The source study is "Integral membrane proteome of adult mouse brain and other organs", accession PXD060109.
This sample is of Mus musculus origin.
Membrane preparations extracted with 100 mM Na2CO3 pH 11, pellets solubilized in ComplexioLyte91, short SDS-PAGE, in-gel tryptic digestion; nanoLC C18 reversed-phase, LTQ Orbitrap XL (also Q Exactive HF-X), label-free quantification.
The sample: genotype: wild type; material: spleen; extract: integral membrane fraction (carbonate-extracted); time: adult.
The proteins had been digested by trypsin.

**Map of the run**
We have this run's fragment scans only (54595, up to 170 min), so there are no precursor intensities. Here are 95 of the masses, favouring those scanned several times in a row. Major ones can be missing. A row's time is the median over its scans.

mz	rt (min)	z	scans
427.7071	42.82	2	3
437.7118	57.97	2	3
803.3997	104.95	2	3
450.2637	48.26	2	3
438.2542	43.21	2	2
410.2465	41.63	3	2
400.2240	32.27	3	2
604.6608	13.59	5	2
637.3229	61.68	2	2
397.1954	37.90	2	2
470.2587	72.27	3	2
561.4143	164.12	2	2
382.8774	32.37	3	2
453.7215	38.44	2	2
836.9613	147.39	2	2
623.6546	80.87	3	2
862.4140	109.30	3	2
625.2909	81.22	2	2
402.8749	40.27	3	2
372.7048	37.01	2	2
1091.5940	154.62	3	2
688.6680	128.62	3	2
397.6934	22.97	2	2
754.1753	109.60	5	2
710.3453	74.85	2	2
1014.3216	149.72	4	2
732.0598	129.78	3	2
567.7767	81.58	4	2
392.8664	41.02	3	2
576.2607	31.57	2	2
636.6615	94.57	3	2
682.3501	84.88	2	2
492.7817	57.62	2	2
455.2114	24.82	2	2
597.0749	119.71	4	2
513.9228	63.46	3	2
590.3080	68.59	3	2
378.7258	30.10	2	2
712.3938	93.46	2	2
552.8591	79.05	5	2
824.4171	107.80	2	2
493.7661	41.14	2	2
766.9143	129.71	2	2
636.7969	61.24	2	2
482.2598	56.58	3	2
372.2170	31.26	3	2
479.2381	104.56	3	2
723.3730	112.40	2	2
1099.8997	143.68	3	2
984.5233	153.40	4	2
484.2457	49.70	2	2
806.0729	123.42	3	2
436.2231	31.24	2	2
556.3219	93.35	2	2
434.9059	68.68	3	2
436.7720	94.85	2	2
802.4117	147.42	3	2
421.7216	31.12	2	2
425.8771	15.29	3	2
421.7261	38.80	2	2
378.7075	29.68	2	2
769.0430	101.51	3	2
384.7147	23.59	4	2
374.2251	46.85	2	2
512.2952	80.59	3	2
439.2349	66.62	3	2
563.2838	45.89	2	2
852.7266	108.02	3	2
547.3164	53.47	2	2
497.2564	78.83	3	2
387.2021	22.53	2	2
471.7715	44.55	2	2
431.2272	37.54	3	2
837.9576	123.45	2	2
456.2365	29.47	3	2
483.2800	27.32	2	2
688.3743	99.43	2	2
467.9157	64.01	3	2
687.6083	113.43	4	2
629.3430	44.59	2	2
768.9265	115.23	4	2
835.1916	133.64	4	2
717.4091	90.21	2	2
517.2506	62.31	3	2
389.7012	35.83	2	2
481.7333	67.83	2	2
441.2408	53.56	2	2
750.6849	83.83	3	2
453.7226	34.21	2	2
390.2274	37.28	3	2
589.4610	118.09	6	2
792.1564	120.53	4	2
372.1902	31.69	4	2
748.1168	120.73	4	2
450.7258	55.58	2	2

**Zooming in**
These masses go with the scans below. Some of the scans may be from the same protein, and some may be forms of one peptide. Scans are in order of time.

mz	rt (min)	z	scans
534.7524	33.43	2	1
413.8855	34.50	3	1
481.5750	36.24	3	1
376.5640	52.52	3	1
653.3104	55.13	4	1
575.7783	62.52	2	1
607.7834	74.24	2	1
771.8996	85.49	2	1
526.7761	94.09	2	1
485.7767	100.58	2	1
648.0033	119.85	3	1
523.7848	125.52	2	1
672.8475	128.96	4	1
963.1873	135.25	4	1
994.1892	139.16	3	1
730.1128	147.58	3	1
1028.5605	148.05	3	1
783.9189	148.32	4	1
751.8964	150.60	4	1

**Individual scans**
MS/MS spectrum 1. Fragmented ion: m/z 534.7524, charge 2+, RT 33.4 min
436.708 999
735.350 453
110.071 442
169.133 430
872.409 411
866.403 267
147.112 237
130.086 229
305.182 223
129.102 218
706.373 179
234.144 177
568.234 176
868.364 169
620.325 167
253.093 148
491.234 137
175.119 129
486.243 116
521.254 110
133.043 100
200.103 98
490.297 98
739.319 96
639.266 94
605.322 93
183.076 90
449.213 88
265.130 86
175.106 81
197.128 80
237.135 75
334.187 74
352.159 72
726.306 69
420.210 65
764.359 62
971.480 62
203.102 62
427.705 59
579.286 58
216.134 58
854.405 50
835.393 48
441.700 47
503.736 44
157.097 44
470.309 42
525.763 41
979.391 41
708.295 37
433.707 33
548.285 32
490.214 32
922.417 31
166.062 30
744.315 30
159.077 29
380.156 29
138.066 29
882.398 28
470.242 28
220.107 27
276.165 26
Ions assigned: 175.119 = y1 +R, 276.165 = y2 +T, 490.297 = y4 +TL, 605.322 = y5 +D, 706.373 = y6 +T, 866.403 = y7 +C[+57.0215], 433.707 = y7^2+, 203.102 = b2 +TT, 175.106 = a2, 133.043 = imm. C(cam)
Best hit: TTC[+57.0215]TDTLTR, probability 90%

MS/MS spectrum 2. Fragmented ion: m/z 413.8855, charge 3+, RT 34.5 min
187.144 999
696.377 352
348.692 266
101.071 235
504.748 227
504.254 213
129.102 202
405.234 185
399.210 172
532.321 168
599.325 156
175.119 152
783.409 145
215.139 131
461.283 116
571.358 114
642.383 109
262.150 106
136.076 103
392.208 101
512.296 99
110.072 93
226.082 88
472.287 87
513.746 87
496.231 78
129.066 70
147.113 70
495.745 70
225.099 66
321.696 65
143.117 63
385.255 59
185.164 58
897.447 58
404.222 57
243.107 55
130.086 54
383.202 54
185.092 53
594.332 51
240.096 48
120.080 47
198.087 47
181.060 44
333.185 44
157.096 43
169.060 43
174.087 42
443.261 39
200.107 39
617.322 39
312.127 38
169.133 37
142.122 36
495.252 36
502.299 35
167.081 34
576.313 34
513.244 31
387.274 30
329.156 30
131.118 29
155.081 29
Ions assigned: 175.119 = y1 +R, 262.150 = y2 +S, 399.210 = y3 +H, 200.107 = y3^2+, 512.296 = y4 +L, 599.325 = y5 +S, 696.377 = y6 +P, 348.692 = y6^2+, 783.409 = y7 +S, 392.208 = y7^2+, 897.447 = y8 +N, 215.139 = b2 +TL, 383.202 = y7-18^2+, 504.254 = y9-18^2+, 504.748 = y9-17^2+, 187.144 = a2, 157.096 = internal SP-28, 167.081 = internal SP-18, 185.092 = internal SP, 225.099 = internal HS, 243.107 = internal QN, 101.071 = imm. Q, 110.072 = imm. H
Best hit: TLQNSPSLHSR, probability 99%

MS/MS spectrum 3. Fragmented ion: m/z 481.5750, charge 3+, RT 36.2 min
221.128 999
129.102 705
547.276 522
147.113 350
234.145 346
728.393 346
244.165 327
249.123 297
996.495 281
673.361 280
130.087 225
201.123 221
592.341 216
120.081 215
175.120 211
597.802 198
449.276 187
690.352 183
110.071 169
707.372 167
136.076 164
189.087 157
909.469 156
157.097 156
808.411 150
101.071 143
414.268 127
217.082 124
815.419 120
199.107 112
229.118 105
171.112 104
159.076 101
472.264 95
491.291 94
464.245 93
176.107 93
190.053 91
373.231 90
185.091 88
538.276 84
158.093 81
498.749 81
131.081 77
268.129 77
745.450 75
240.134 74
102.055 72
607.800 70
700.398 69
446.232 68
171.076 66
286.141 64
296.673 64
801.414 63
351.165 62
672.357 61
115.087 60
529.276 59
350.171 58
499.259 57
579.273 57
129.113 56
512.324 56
Ions assigned: 147.113 = y1 +K, 491.291 = y4 +STR, 592.341 = y5 +T, 296.673 = y5^2+, 707.372 = y6 +D, 808.411 = y7 +T, 909.469 = y8 +T, 996.495 = y9 +S, 498.749 = y9^2+, 547.276 = y10^2+ +P, 597.802 = y11^2+ +T, 249.123 = b2 +TF, 350.171 = b3 +T, 129.102 = y1-18, 130.087 = y1-17, 446.232 = y8-18^2+, 538.276 = y10-18^2+, 221.128 = a2, 157.097 = internal PS-28, 171.076 = internal ST-18, 171.112 = internal TP-28, 185.091 = internal PS, 189.087 = internal ST, 199.107 = internal TP, 217.082 = internal TD, 268.129 = internal TPS-18, 286.141 = internal TPS, 120.081 = imm. F, 129.113 = imm. R
Best hit: TFTPSTTDTSTRK, probability 99%

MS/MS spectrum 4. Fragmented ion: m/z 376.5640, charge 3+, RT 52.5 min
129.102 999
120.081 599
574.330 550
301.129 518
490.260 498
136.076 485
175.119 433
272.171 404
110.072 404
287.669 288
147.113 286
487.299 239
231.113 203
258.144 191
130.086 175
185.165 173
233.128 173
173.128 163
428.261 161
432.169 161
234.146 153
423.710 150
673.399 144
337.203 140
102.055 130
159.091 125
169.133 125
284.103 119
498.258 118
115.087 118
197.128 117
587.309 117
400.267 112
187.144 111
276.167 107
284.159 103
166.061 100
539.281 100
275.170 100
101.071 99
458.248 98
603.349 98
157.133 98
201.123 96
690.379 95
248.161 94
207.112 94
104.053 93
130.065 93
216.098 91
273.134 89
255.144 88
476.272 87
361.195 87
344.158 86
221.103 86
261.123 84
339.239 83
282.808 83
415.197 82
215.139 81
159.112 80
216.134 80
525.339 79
Ions assigned: 147.113 = y1 +K, 275.170 = y2 +Q, 490.260 = y4 +SQ, 603.349 = y5 +L, 690.379 = y6 +S, 339.239 = b3 +KLP, 525.339 = b5 +VS, 129.102 = y1-18, 130.086 = y1-17, 258.144 = y2-17, 101.071 = imm. Q
Best hit: KLPVSLSQQK, probability 90%
Likely also present: YHMATKPYTIVSSKPR/5 at m/z 376.60, with 175.119 = y1, 272.171 = y2, 301.129 = b2, 400.267 = y3, 432.169 = b3, 487.299 = y4, 574.330 = y5, 673.399 = y6

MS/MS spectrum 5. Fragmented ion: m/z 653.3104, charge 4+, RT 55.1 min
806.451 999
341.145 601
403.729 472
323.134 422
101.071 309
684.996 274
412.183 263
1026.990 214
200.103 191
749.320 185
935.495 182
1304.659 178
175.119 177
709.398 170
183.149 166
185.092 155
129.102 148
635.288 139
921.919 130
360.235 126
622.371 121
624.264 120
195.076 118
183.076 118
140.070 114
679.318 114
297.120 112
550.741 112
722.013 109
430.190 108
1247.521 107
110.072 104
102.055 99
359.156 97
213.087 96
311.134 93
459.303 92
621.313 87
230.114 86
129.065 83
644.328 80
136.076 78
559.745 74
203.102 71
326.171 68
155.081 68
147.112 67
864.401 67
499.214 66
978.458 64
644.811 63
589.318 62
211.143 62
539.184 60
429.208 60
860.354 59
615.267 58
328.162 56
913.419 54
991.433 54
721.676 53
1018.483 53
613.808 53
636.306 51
Ions assigned: 175.119 = y1 +R, 360.235 = y3 +GK, 459.303 = y4 +V, 622.371 = y5 +Y, 709.398 = y6 +S, 806.451 = y7 +P, 403.729 = y7^2+, 935.495 = y8 +E, 1304.659 = y12, 864.401 = y16^2+, 921.919 = y17^2+ +D, 978.458 = y18^2+ +L, 1026.990 = y19^2+ +P, 684.996 = y19^3+, 359.156 = b3 +ETQ, 430.190 = b4 +A, 1018.483 = y19-17^2+, 213.087 = b2-18, 341.145 = b3-18, 412.183 = b4-18, 102.055 = a1, 203.102 = a2, 155.081 = internal PG, 183.149 = internal PL-28, 185.092 = internal PS, 200.103 = internal QA, 211.143 = internal PL, 230.114 = internal TQ, 326.171 = internal PLD, 328.162 = internal QAQ, 429.208 = internal TQAQ, 499.214 = internal PGSQE, 101.071 = imm. Q, 110.072 = imm. H, 136.076 = imm. Y
Best hit: ETQAQPLDGDHNPGSQEPSYVGKR, probability 99%

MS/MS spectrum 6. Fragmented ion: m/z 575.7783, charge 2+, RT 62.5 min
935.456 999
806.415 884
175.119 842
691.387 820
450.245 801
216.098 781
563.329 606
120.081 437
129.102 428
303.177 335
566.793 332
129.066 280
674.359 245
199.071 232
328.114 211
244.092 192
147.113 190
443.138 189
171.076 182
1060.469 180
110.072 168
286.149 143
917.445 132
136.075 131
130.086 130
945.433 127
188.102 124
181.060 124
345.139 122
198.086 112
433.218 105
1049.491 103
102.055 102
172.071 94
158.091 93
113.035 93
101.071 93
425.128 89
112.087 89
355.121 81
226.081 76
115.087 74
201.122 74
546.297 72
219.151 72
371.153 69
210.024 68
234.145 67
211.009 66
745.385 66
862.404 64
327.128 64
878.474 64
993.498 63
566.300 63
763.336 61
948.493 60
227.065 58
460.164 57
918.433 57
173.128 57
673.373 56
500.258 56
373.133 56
Ions assigned: 175.119 = y1 +R, 303.177 = y2 +Q, 450.245 = y3 +F, 563.329 = y4 +L, 691.387 = y5 +Q, 806.415 = y6 +D, 935.456 = y7 +E, 1049.491 = y8 +N, 216.098 = b2 +TN, 345.139 = b3 +E, 460.164 = b4 +D, 158.091 = y1-17, 286.149 = y2-17, 433.218 = y3-17, 546.297 = y4-17, 674.359 = y5-17, 917.445 = y7-18, 918.433 = y7-17, 198.086 = b2-18, 199.071 = b2-17, 327.128 = b3-18, 328.114 = b3-17, 443.138 = b4-17, 188.102 = a2, 226.081 = internal NE-18, 244.092 = internal NE, 355.121 = internal EDQ-18, 373.133 = internal EDQ, 101.071 = imm. Q, 102.055 = imm. E, 112.087 = imm. R-17, 120.081 = imm. F
Best hit: TNEDQLFQR, probability 99%

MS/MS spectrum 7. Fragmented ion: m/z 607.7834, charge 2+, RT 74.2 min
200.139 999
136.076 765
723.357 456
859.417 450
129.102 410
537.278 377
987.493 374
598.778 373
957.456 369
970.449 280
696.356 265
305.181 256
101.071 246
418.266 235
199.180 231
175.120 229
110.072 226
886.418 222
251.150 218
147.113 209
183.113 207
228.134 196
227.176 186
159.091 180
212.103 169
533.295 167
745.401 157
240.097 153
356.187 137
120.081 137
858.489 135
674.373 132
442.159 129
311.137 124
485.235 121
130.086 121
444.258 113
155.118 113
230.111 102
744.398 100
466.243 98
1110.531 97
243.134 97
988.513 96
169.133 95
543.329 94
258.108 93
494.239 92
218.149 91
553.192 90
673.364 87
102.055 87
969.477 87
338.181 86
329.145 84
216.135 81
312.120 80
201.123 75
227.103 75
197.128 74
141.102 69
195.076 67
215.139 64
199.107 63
Ions assigned: 175.120 = y1 +R, 338.181 = y2 +Y, 466.243 = y3 +Q, 537.278 = y4 +A, 723.357 = y5 +W, 886.418 = y6 +Y, 957.456 = y7 +A, 258.108 = b2 +QE, 329.145 = b3 +A, 240.097 = b2-18, 311.137 = b3-18, 312.120 = b3-17, 101.071 = a1, 230.111 = a2, 598.778 = precursor-18^2+, 102.055 = imm. E, 136.076 = imm. Y, 159.091 = imm. W
Best hit: QEAYWAQYR, probability 99%

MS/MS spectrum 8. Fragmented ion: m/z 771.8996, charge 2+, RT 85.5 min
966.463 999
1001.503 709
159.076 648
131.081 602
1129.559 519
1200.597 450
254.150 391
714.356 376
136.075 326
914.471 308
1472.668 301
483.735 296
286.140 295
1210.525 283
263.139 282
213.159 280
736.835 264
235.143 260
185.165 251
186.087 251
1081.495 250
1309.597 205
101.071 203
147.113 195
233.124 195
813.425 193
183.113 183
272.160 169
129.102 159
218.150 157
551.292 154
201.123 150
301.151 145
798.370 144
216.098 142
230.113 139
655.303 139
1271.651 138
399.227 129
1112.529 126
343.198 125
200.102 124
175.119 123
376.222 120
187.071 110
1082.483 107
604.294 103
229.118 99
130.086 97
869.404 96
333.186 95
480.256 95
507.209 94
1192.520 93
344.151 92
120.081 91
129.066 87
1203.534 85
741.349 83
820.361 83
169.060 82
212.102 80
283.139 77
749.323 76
Ions assigned: 175.119 = y1 +R, 333.186 = y3 +SA, 480.256 = y4 +F, 551.292 = y5 +A, 714.356 = y6 +Y, 813.425 = y7 +V, 914.471 = y8 +T, 1001.503 = y9 +S, 1129.559 = y10 +Q, 1200.597 = y11 +A, 201.123 = b2 +LS, 272.160 = b3 +A, 343.198 = b4 +A, 1112.529 = y10-17, 183.113 = b2-18, 254.150 = b3-18, 212.102 = internal SAA-18, 230.113 = internal SAA, 301.151 = internal SAAA, 101.071 = imm. Q, 120.081 = imm. F, 136.075 = imm. Y
Best hit: LSAAAQSTVYAFSAR, probability 99%

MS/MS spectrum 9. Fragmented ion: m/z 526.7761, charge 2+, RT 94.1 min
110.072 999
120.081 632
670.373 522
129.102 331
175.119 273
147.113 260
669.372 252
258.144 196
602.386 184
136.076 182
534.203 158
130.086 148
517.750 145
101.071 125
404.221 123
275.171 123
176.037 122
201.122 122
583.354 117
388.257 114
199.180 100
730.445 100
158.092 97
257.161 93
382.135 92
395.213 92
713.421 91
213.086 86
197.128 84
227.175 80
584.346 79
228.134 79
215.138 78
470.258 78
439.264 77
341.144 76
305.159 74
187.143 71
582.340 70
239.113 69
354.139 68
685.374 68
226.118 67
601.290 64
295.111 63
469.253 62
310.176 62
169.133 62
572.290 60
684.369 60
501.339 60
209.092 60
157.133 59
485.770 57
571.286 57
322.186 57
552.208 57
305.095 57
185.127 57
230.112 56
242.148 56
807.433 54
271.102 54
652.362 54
Ions assigned: none
Best hit: none found

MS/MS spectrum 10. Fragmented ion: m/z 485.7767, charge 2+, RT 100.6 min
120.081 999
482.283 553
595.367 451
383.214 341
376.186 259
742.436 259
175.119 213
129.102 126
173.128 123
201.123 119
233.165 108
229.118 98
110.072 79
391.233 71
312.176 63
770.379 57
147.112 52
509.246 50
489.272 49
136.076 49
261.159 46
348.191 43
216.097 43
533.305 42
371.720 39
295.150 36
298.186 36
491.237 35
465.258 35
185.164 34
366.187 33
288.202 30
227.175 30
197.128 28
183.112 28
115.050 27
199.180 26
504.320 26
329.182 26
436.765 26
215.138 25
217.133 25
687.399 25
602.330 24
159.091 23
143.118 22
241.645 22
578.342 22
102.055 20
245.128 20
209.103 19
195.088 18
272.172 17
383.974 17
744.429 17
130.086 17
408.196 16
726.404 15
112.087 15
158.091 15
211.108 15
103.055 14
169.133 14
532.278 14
Ions assigned: none
Best hit: no confident match

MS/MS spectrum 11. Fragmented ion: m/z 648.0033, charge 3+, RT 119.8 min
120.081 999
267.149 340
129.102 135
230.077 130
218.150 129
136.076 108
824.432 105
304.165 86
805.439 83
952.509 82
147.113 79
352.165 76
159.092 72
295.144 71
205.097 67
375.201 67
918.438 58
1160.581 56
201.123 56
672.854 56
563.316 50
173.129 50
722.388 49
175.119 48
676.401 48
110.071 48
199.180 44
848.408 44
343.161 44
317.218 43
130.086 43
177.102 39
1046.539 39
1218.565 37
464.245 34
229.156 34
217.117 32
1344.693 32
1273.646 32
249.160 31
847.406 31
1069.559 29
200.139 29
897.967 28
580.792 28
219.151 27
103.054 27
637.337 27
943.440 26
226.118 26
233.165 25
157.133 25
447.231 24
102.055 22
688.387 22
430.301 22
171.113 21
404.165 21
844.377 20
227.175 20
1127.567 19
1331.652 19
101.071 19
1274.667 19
Ions assigned: 147.113 = y1 +K, 218.150 = y2 +A, 317.218 = y3 +V, 430.301 = y4 +L, 688.387 = y6 +EE, 918.438 = y8 +DD, 1046.539 = y9 +K, 1160.581 = y10 +N, 580.792 = y10^2+, 637.337 = y11^2+ +L, 1344.693 = y12 +A, 672.854 = y12^2+, 722.388 = y13^2+ +V, 824.432 = y15^2+ +GF, 897.967 = y16^2+ +F, 295.144 = b2 +FF, 352.165 = b3 +G, 129.102 = y1-18, 130.086 = y1-17, 200.139 = y2-18, 201.123 = y2-17, 267.149 = a2, 171.113 = internal VA, 177.102 = internal FG-28, 205.097 = internal FG, 304.165 = internal GFV, 375.201 = internal GFVA, 102.055 = imm. E, 120.081 = imm. F, 219.151 = y2 M+1
Best hit: FFGFVALNKDDEELVAK, probability 99%

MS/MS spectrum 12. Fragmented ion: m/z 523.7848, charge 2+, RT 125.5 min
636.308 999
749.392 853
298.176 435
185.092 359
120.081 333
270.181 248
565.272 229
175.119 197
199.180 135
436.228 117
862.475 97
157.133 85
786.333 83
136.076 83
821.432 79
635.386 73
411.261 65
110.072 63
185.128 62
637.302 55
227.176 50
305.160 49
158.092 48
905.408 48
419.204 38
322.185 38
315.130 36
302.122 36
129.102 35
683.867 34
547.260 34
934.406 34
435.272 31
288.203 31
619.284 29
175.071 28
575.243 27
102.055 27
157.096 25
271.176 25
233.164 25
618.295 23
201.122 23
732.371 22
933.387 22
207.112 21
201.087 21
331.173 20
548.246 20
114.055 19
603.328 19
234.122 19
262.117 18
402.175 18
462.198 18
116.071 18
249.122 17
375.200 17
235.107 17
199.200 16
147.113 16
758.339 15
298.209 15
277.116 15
Ions assigned: 175.119 = y1 +R, 322.185 = y2 +F, 436.228 = y3 +N, 565.272 = y4 +E, 636.308 = y5 +A, 749.392 = y6 +I, 375.200 = y6^2+, 862.475 = y7 +L, 114.055 = b1 +[+42.0106]-A, 185.092 = b2 +A, 298.176 = b3 +L, 411.261 = b4 +I, 158.092 = y1-17, 305.160 = y2-17, 419.204 = y3-17, 547.260 = y4-18, 548.246 = y4-17, 618.295 = y5-18, 619.284 = y5-17, 732.371 = y6-17, 157.096 = a2, 270.181 = a3, 157.133 = internal AL-28, 185.128 = internal AL, 199.180 = internal LI-28, 201.087 = internal AE, 227.176 = internal LI, 234.122 = internal NF-28, 262.117 = internal NF, 315.130 = internal AEN, 462.198 = internal AENF, 102.055 = imm. E, 120.081 = imm. F
Best hit: [+42.0106]-AALIAENFR, probability 99%

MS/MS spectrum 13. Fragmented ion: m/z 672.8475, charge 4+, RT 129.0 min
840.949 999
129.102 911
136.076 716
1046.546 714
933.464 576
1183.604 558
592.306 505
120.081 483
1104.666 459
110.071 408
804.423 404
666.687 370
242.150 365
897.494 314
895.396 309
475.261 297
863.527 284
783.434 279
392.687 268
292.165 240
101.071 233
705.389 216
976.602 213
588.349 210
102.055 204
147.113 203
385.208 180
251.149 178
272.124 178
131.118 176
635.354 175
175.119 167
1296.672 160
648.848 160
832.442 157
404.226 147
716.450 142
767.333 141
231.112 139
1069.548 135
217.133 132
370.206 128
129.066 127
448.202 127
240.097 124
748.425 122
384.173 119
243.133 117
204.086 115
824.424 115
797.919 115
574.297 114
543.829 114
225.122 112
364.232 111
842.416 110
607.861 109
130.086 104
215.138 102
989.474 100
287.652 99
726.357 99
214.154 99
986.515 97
Ions assigned: none
Best hit: not identified
Several fragments fit a peptide of similar m/z: LQQIFIELTLK/2 at m/z 673.41, with 147.113 = y1, 242.150 = b2, 370.206 = b3, 716.450 = y6, 863.527 = y7, 976.602 = y8, 1104.666 = y9

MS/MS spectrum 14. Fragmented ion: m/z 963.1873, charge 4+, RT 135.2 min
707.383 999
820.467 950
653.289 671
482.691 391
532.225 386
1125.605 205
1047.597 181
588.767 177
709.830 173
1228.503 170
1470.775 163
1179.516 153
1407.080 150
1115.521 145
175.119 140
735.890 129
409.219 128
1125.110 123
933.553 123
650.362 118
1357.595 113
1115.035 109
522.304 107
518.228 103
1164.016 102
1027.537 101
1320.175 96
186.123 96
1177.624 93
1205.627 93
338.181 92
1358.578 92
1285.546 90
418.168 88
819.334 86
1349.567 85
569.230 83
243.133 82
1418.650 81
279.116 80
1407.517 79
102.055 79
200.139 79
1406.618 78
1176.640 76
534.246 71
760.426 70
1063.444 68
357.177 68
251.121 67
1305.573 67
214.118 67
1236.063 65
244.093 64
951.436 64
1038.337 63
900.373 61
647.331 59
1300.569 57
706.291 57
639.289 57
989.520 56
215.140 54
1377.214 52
Ions assigned: none
Best hit: not identified

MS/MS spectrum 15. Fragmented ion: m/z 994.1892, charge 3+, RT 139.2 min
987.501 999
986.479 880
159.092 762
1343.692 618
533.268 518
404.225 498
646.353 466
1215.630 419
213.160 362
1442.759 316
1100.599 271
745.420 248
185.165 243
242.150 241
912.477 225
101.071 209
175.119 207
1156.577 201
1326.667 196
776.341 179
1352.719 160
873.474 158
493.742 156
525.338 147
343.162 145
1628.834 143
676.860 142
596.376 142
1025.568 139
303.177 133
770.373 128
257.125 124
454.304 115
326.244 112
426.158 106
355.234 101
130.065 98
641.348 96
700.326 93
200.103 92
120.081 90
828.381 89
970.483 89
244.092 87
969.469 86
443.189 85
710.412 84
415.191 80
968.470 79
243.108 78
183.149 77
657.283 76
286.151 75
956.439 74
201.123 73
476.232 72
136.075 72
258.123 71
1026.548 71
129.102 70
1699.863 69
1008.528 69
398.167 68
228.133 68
Ions assigned: 175.119 = y1 +R, 303.177 = y2 +Q, 404.225 = y3 +T, 533.268 = y4 +E, 646.353 = y5 +L, 745.420 = y6 +V, 873.474 = y7 +Q, 1100.599 = y9 +IN, 1215.630 = y10 +D, 1343.692 = y11 +Q, 1442.759 = y12 +V, 1628.834 = y13 +W, 1699.863 = y14 +A, 213.160 = b2 +VI, 326.244 = b3 +L, 454.304 = b4 +Q, 525.338 = b5 +A, 596.376 = b6 +A, 710.412 = b7 +N, 912.477 = b9 +SD, 1025.568 = b10 +I, 1352.719 = b13 +QQA, 286.151 = y2-17, 1326.667 = y11-17, 1008.528 = b10-17, 185.165 = a2, 200.103 = internal QA, 228.133 = internal VQ, 242.150 = internal LQ, 243.108 = internal NQ, 244.092 = internal QD, 257.125 = internal QQ, 258.123 = internal AW, 343.162 = internal VQD, 355.234 = internal ILQ, 101.071 = imm. Q, 159.092 = imm. W
Best hit: VILQAANSDIQQAWVQDINQVLETQR, probability 99%

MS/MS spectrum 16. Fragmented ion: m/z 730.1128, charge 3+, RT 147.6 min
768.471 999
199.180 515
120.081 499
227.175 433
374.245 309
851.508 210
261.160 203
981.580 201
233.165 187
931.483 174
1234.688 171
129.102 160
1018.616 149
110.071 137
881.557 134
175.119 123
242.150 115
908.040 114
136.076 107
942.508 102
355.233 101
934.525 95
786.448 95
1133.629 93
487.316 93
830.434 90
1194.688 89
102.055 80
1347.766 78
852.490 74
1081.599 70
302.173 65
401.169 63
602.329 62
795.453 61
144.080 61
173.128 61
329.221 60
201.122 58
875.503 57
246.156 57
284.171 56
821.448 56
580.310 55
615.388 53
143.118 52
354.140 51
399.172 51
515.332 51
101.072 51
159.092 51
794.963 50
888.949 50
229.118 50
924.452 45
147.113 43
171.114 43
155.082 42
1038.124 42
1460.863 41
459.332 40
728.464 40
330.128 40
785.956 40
Ions assigned: 175.119 = y1 +R, 246.156 = y2 +A, 515.332 = y5 +GLV, 768.471 = y8 +PGV, 881.557 = y9 +I, 1018.616 = y10 +H, 1133.629 = y11 +D, 1234.688 = y12 +T, 1347.766 = y13 +L, 1460.863 = y14 +L, 794.963 = y15^2+ +Q, 851.508 = y16^2+ +L, 908.040 = y17^2+ +L, 981.580 = y18^2+ +F, 1038.124 = y19^2+ +L, 227.175 = b2 +IL, 374.245 = b3 +F, 728.464 = b6 +LLQ, 785.956 = y15-18^2+, 786.448 = y15-17^2+, 199.180 = a2, 143.118 = internal GL-28, 155.082 = internal PG, 171.114 = internal GL, 233.165 = internal LF-28, 242.150 = internal LQ, 261.160 = internal LF, 354.140 = internal TDH, 355.233 = internal LLQ, 101.072 = imm. Q, 110.071 = imm. H, 120.081 = imm. F
Best hit: ILFLLQLLTDHIPGVGLVAR, probability 99%

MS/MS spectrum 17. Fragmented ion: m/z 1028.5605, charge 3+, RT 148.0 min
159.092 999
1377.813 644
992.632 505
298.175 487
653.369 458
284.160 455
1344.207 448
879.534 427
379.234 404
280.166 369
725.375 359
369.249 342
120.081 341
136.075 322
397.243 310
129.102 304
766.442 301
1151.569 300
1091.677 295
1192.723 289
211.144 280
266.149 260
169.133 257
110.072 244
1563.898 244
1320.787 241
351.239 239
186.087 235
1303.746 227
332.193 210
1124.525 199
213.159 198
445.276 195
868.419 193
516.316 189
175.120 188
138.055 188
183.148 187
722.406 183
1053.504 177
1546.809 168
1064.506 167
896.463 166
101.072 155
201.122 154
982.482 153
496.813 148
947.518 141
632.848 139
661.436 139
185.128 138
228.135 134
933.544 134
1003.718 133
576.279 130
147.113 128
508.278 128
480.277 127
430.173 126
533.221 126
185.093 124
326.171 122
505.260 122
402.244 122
Ions assigned: 147.113 = y1 +K, 332.193 = y3 +AN, 445.276 = y4 +L, 516.316 = y5 +A, 653.369 = y6 +H, 879.534 = y8 +LL, 992.632 = y9 +L, 496.813 = y9^2+, 1091.677 = y10 +V, 1192.723 = y11 +T, 1320.787 = y12 +Q, 1377.813 = y13 +G, 1563.898 = y14 +W, 1344.207 = y24^2+, 211.144 = b2 +LP, 298.175 = b3 +S, 397.243 = b4 +V, 722.406 = b7 +PVE, 1151.569 = b10 +WNE, 129.102 = y1-18, 280.166 = b3-18, 379.234 = b4-18, 183.148 = a2, 369.249 = a4, 185.093 = internal PS, 185.128 = internal AL, 186.087 = internal NA, 201.122 = internal TV, 213.159 = internal VL, 228.135 = internal IN, 266.149 = internal PSV-18, 284.160 = internal PSV, 326.171 = internal PVE, 430.173 = internal EWN, 480.277 = internal PSVPV, 101.072 = imm. Q, 110.072 = imm. H, 159.092 = imm. W
Best hit: LPSVPVEWNEINAAWGQTVLLLHALANK, probability 99%

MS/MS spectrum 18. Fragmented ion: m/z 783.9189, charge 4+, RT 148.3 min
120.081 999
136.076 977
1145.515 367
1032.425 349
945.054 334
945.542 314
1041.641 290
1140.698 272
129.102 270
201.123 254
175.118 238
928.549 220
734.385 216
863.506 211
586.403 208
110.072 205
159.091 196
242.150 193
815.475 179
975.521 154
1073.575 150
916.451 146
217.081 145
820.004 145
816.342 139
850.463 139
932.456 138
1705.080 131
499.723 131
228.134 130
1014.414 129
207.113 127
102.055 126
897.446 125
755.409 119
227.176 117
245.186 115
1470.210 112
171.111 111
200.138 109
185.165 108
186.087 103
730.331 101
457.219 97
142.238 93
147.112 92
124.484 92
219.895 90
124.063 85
Ions assigned: 147.112 = y1 +K, 586.403 = y5, 815.475 = y7 +ND, 928.549 = y8 +L, 1041.641 = y9 +L, 1140.698 = y10 +V, 820.004 = y15^2+, 863.506 = y16^2+ +S, 945.054 = y17^2+ +Y, 816.342 = b7, 1032.425 = b9 +SE, 1145.515 = b10 +L, 129.102 = y1-18, 200.138 = y3-17^2+, 1014.414 = b9-18, 207.113 = a2, 171.111 = internal GI, 201.123 = internal LS, 217.081 = internal SE, 227.176 = internal LL, 228.134 = internal NL, 102.055 = imm. E, 110.072 = imm. H, 120.081 = imm. F, 136.076 = imm. Y
Best hit: FSDSHELSELVYSASNLLVLLNDGILRK, probability 90%

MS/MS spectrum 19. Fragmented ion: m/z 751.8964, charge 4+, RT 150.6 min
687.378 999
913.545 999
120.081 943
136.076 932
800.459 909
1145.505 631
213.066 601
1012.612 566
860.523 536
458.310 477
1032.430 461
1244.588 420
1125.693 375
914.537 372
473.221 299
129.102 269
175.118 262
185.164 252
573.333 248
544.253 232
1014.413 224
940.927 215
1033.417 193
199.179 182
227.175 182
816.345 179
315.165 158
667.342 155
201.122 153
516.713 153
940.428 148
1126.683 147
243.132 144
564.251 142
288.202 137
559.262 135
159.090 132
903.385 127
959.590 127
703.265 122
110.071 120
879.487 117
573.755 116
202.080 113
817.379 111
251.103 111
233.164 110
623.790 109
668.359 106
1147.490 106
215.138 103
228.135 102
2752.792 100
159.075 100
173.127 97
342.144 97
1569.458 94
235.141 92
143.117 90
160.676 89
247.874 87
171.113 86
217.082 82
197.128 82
Compared with scan 18, this peptide measures about 128.09 Da lighter. Shared peaks include that scan's b7, b9 and b10. Shifted by that mass: that scan's y5 to 458.310 (y4 here), y7 to 687.378 (y6 here), y8 to 800.459 (y7 here), y9 to 913.545 (y8 here), y10 to 1012.612 (y9 here).
Ions assigned: 175.118 = y1 +R, 288.202 = y2 +L, 458.310 = y4 +GI, 573.333 = y5 +D, 687.378 = y6 +N, 800.459 = y7 +L, 913.545 = y8 +L, 1012.612 = y9 +V, 1125.693 = y10 +L, 703.265 = b6, 816.345 = b7 +L, 903.385 = b8 +S, 1032.430 = b9 +E, 516.713 = b9^2+, 1145.505 = b10 +L, 1244.588 = b11 +V, 940.428 = b17^2+, 1014.413 = b9-18, 564.251 = b10-18^2+, 143.117 = internal GI-28, 159.075 = internal SA, 171.113 = internal GI, 173.127 = internal LS-28, 199.179 = internal LL-28, 201.122 = internal LS, 202.080 = internal SN, 215.138 = internal EL-28, 217.082 = internal SE, 227.175 = internal LL, 228.135 = internal NL, 243.132 = internal EL, 251.103 = internal YS, 315.165 = internal SNL, 110.071 = imm. H, 120.081 = imm. F, 136.076 = imm. Y, 940.927 = b17^2+ M+1
Best hit: FSDSHELSELVYSASNLLVLLNDGILR, probability 99%

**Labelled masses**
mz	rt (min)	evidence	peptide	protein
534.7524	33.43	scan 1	TTC[+57.0215]TDTLTR	Colec12
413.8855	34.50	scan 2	TLQNSPSLHSR	Pex16
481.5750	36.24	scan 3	TFTPSTTDTSTRK	C5ar1
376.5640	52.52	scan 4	KLPVSLSQQK	Pex16
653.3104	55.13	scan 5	ETQAQPLDGDHNPGSQEPSYVGKR	Pex16
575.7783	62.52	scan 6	TNEDQLFQR	Calhm2
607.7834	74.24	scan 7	QEAYWAQYR	Calhm2
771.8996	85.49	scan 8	LSAAAQSTVYAFSAR	Gpx1
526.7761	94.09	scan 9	not assigned	-
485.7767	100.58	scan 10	not assigned	-
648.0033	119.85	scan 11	FFGFVALNKDDEELVAK	Calhm2
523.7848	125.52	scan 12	[+42.0106]-AALIAENFR	Calhm2
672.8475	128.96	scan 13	not assigned	-
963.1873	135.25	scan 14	not assigned	-
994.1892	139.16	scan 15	VILQAANSDIQQAWVQDINQVLETQR	Kalrn
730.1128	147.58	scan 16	ILFLLQLLTDHIPGVGLVAR	Pex16
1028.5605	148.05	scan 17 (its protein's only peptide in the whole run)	LPSVPVEWNEINAAWGQTVLLLHALANK	Becn1 (rests on one peptide)
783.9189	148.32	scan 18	FSDSHELSELVYSASNLLVLLNDGILRK	Pex16
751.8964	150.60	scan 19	FSDSHELSELVYSASNLLVLLNDGILR	Pex16

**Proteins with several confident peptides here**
- Scans 2, 4, 5, 16, 18 and 19: 6 peptides of Peroxisomal membrane protein PEX16 (Pex16, Q91XC9). These scans cover residues 40-67, 72-81, 147-170, 177-187 and 299-318 of its 336 residues.
- Scans 6, 7, 11 and 12: 4 peptides of Calcium homeostasis modulator protein 2 (Calhm2, Q8VEC4). These scans cover residues 2-10, 216-233 and 250-266 of its 323 residues.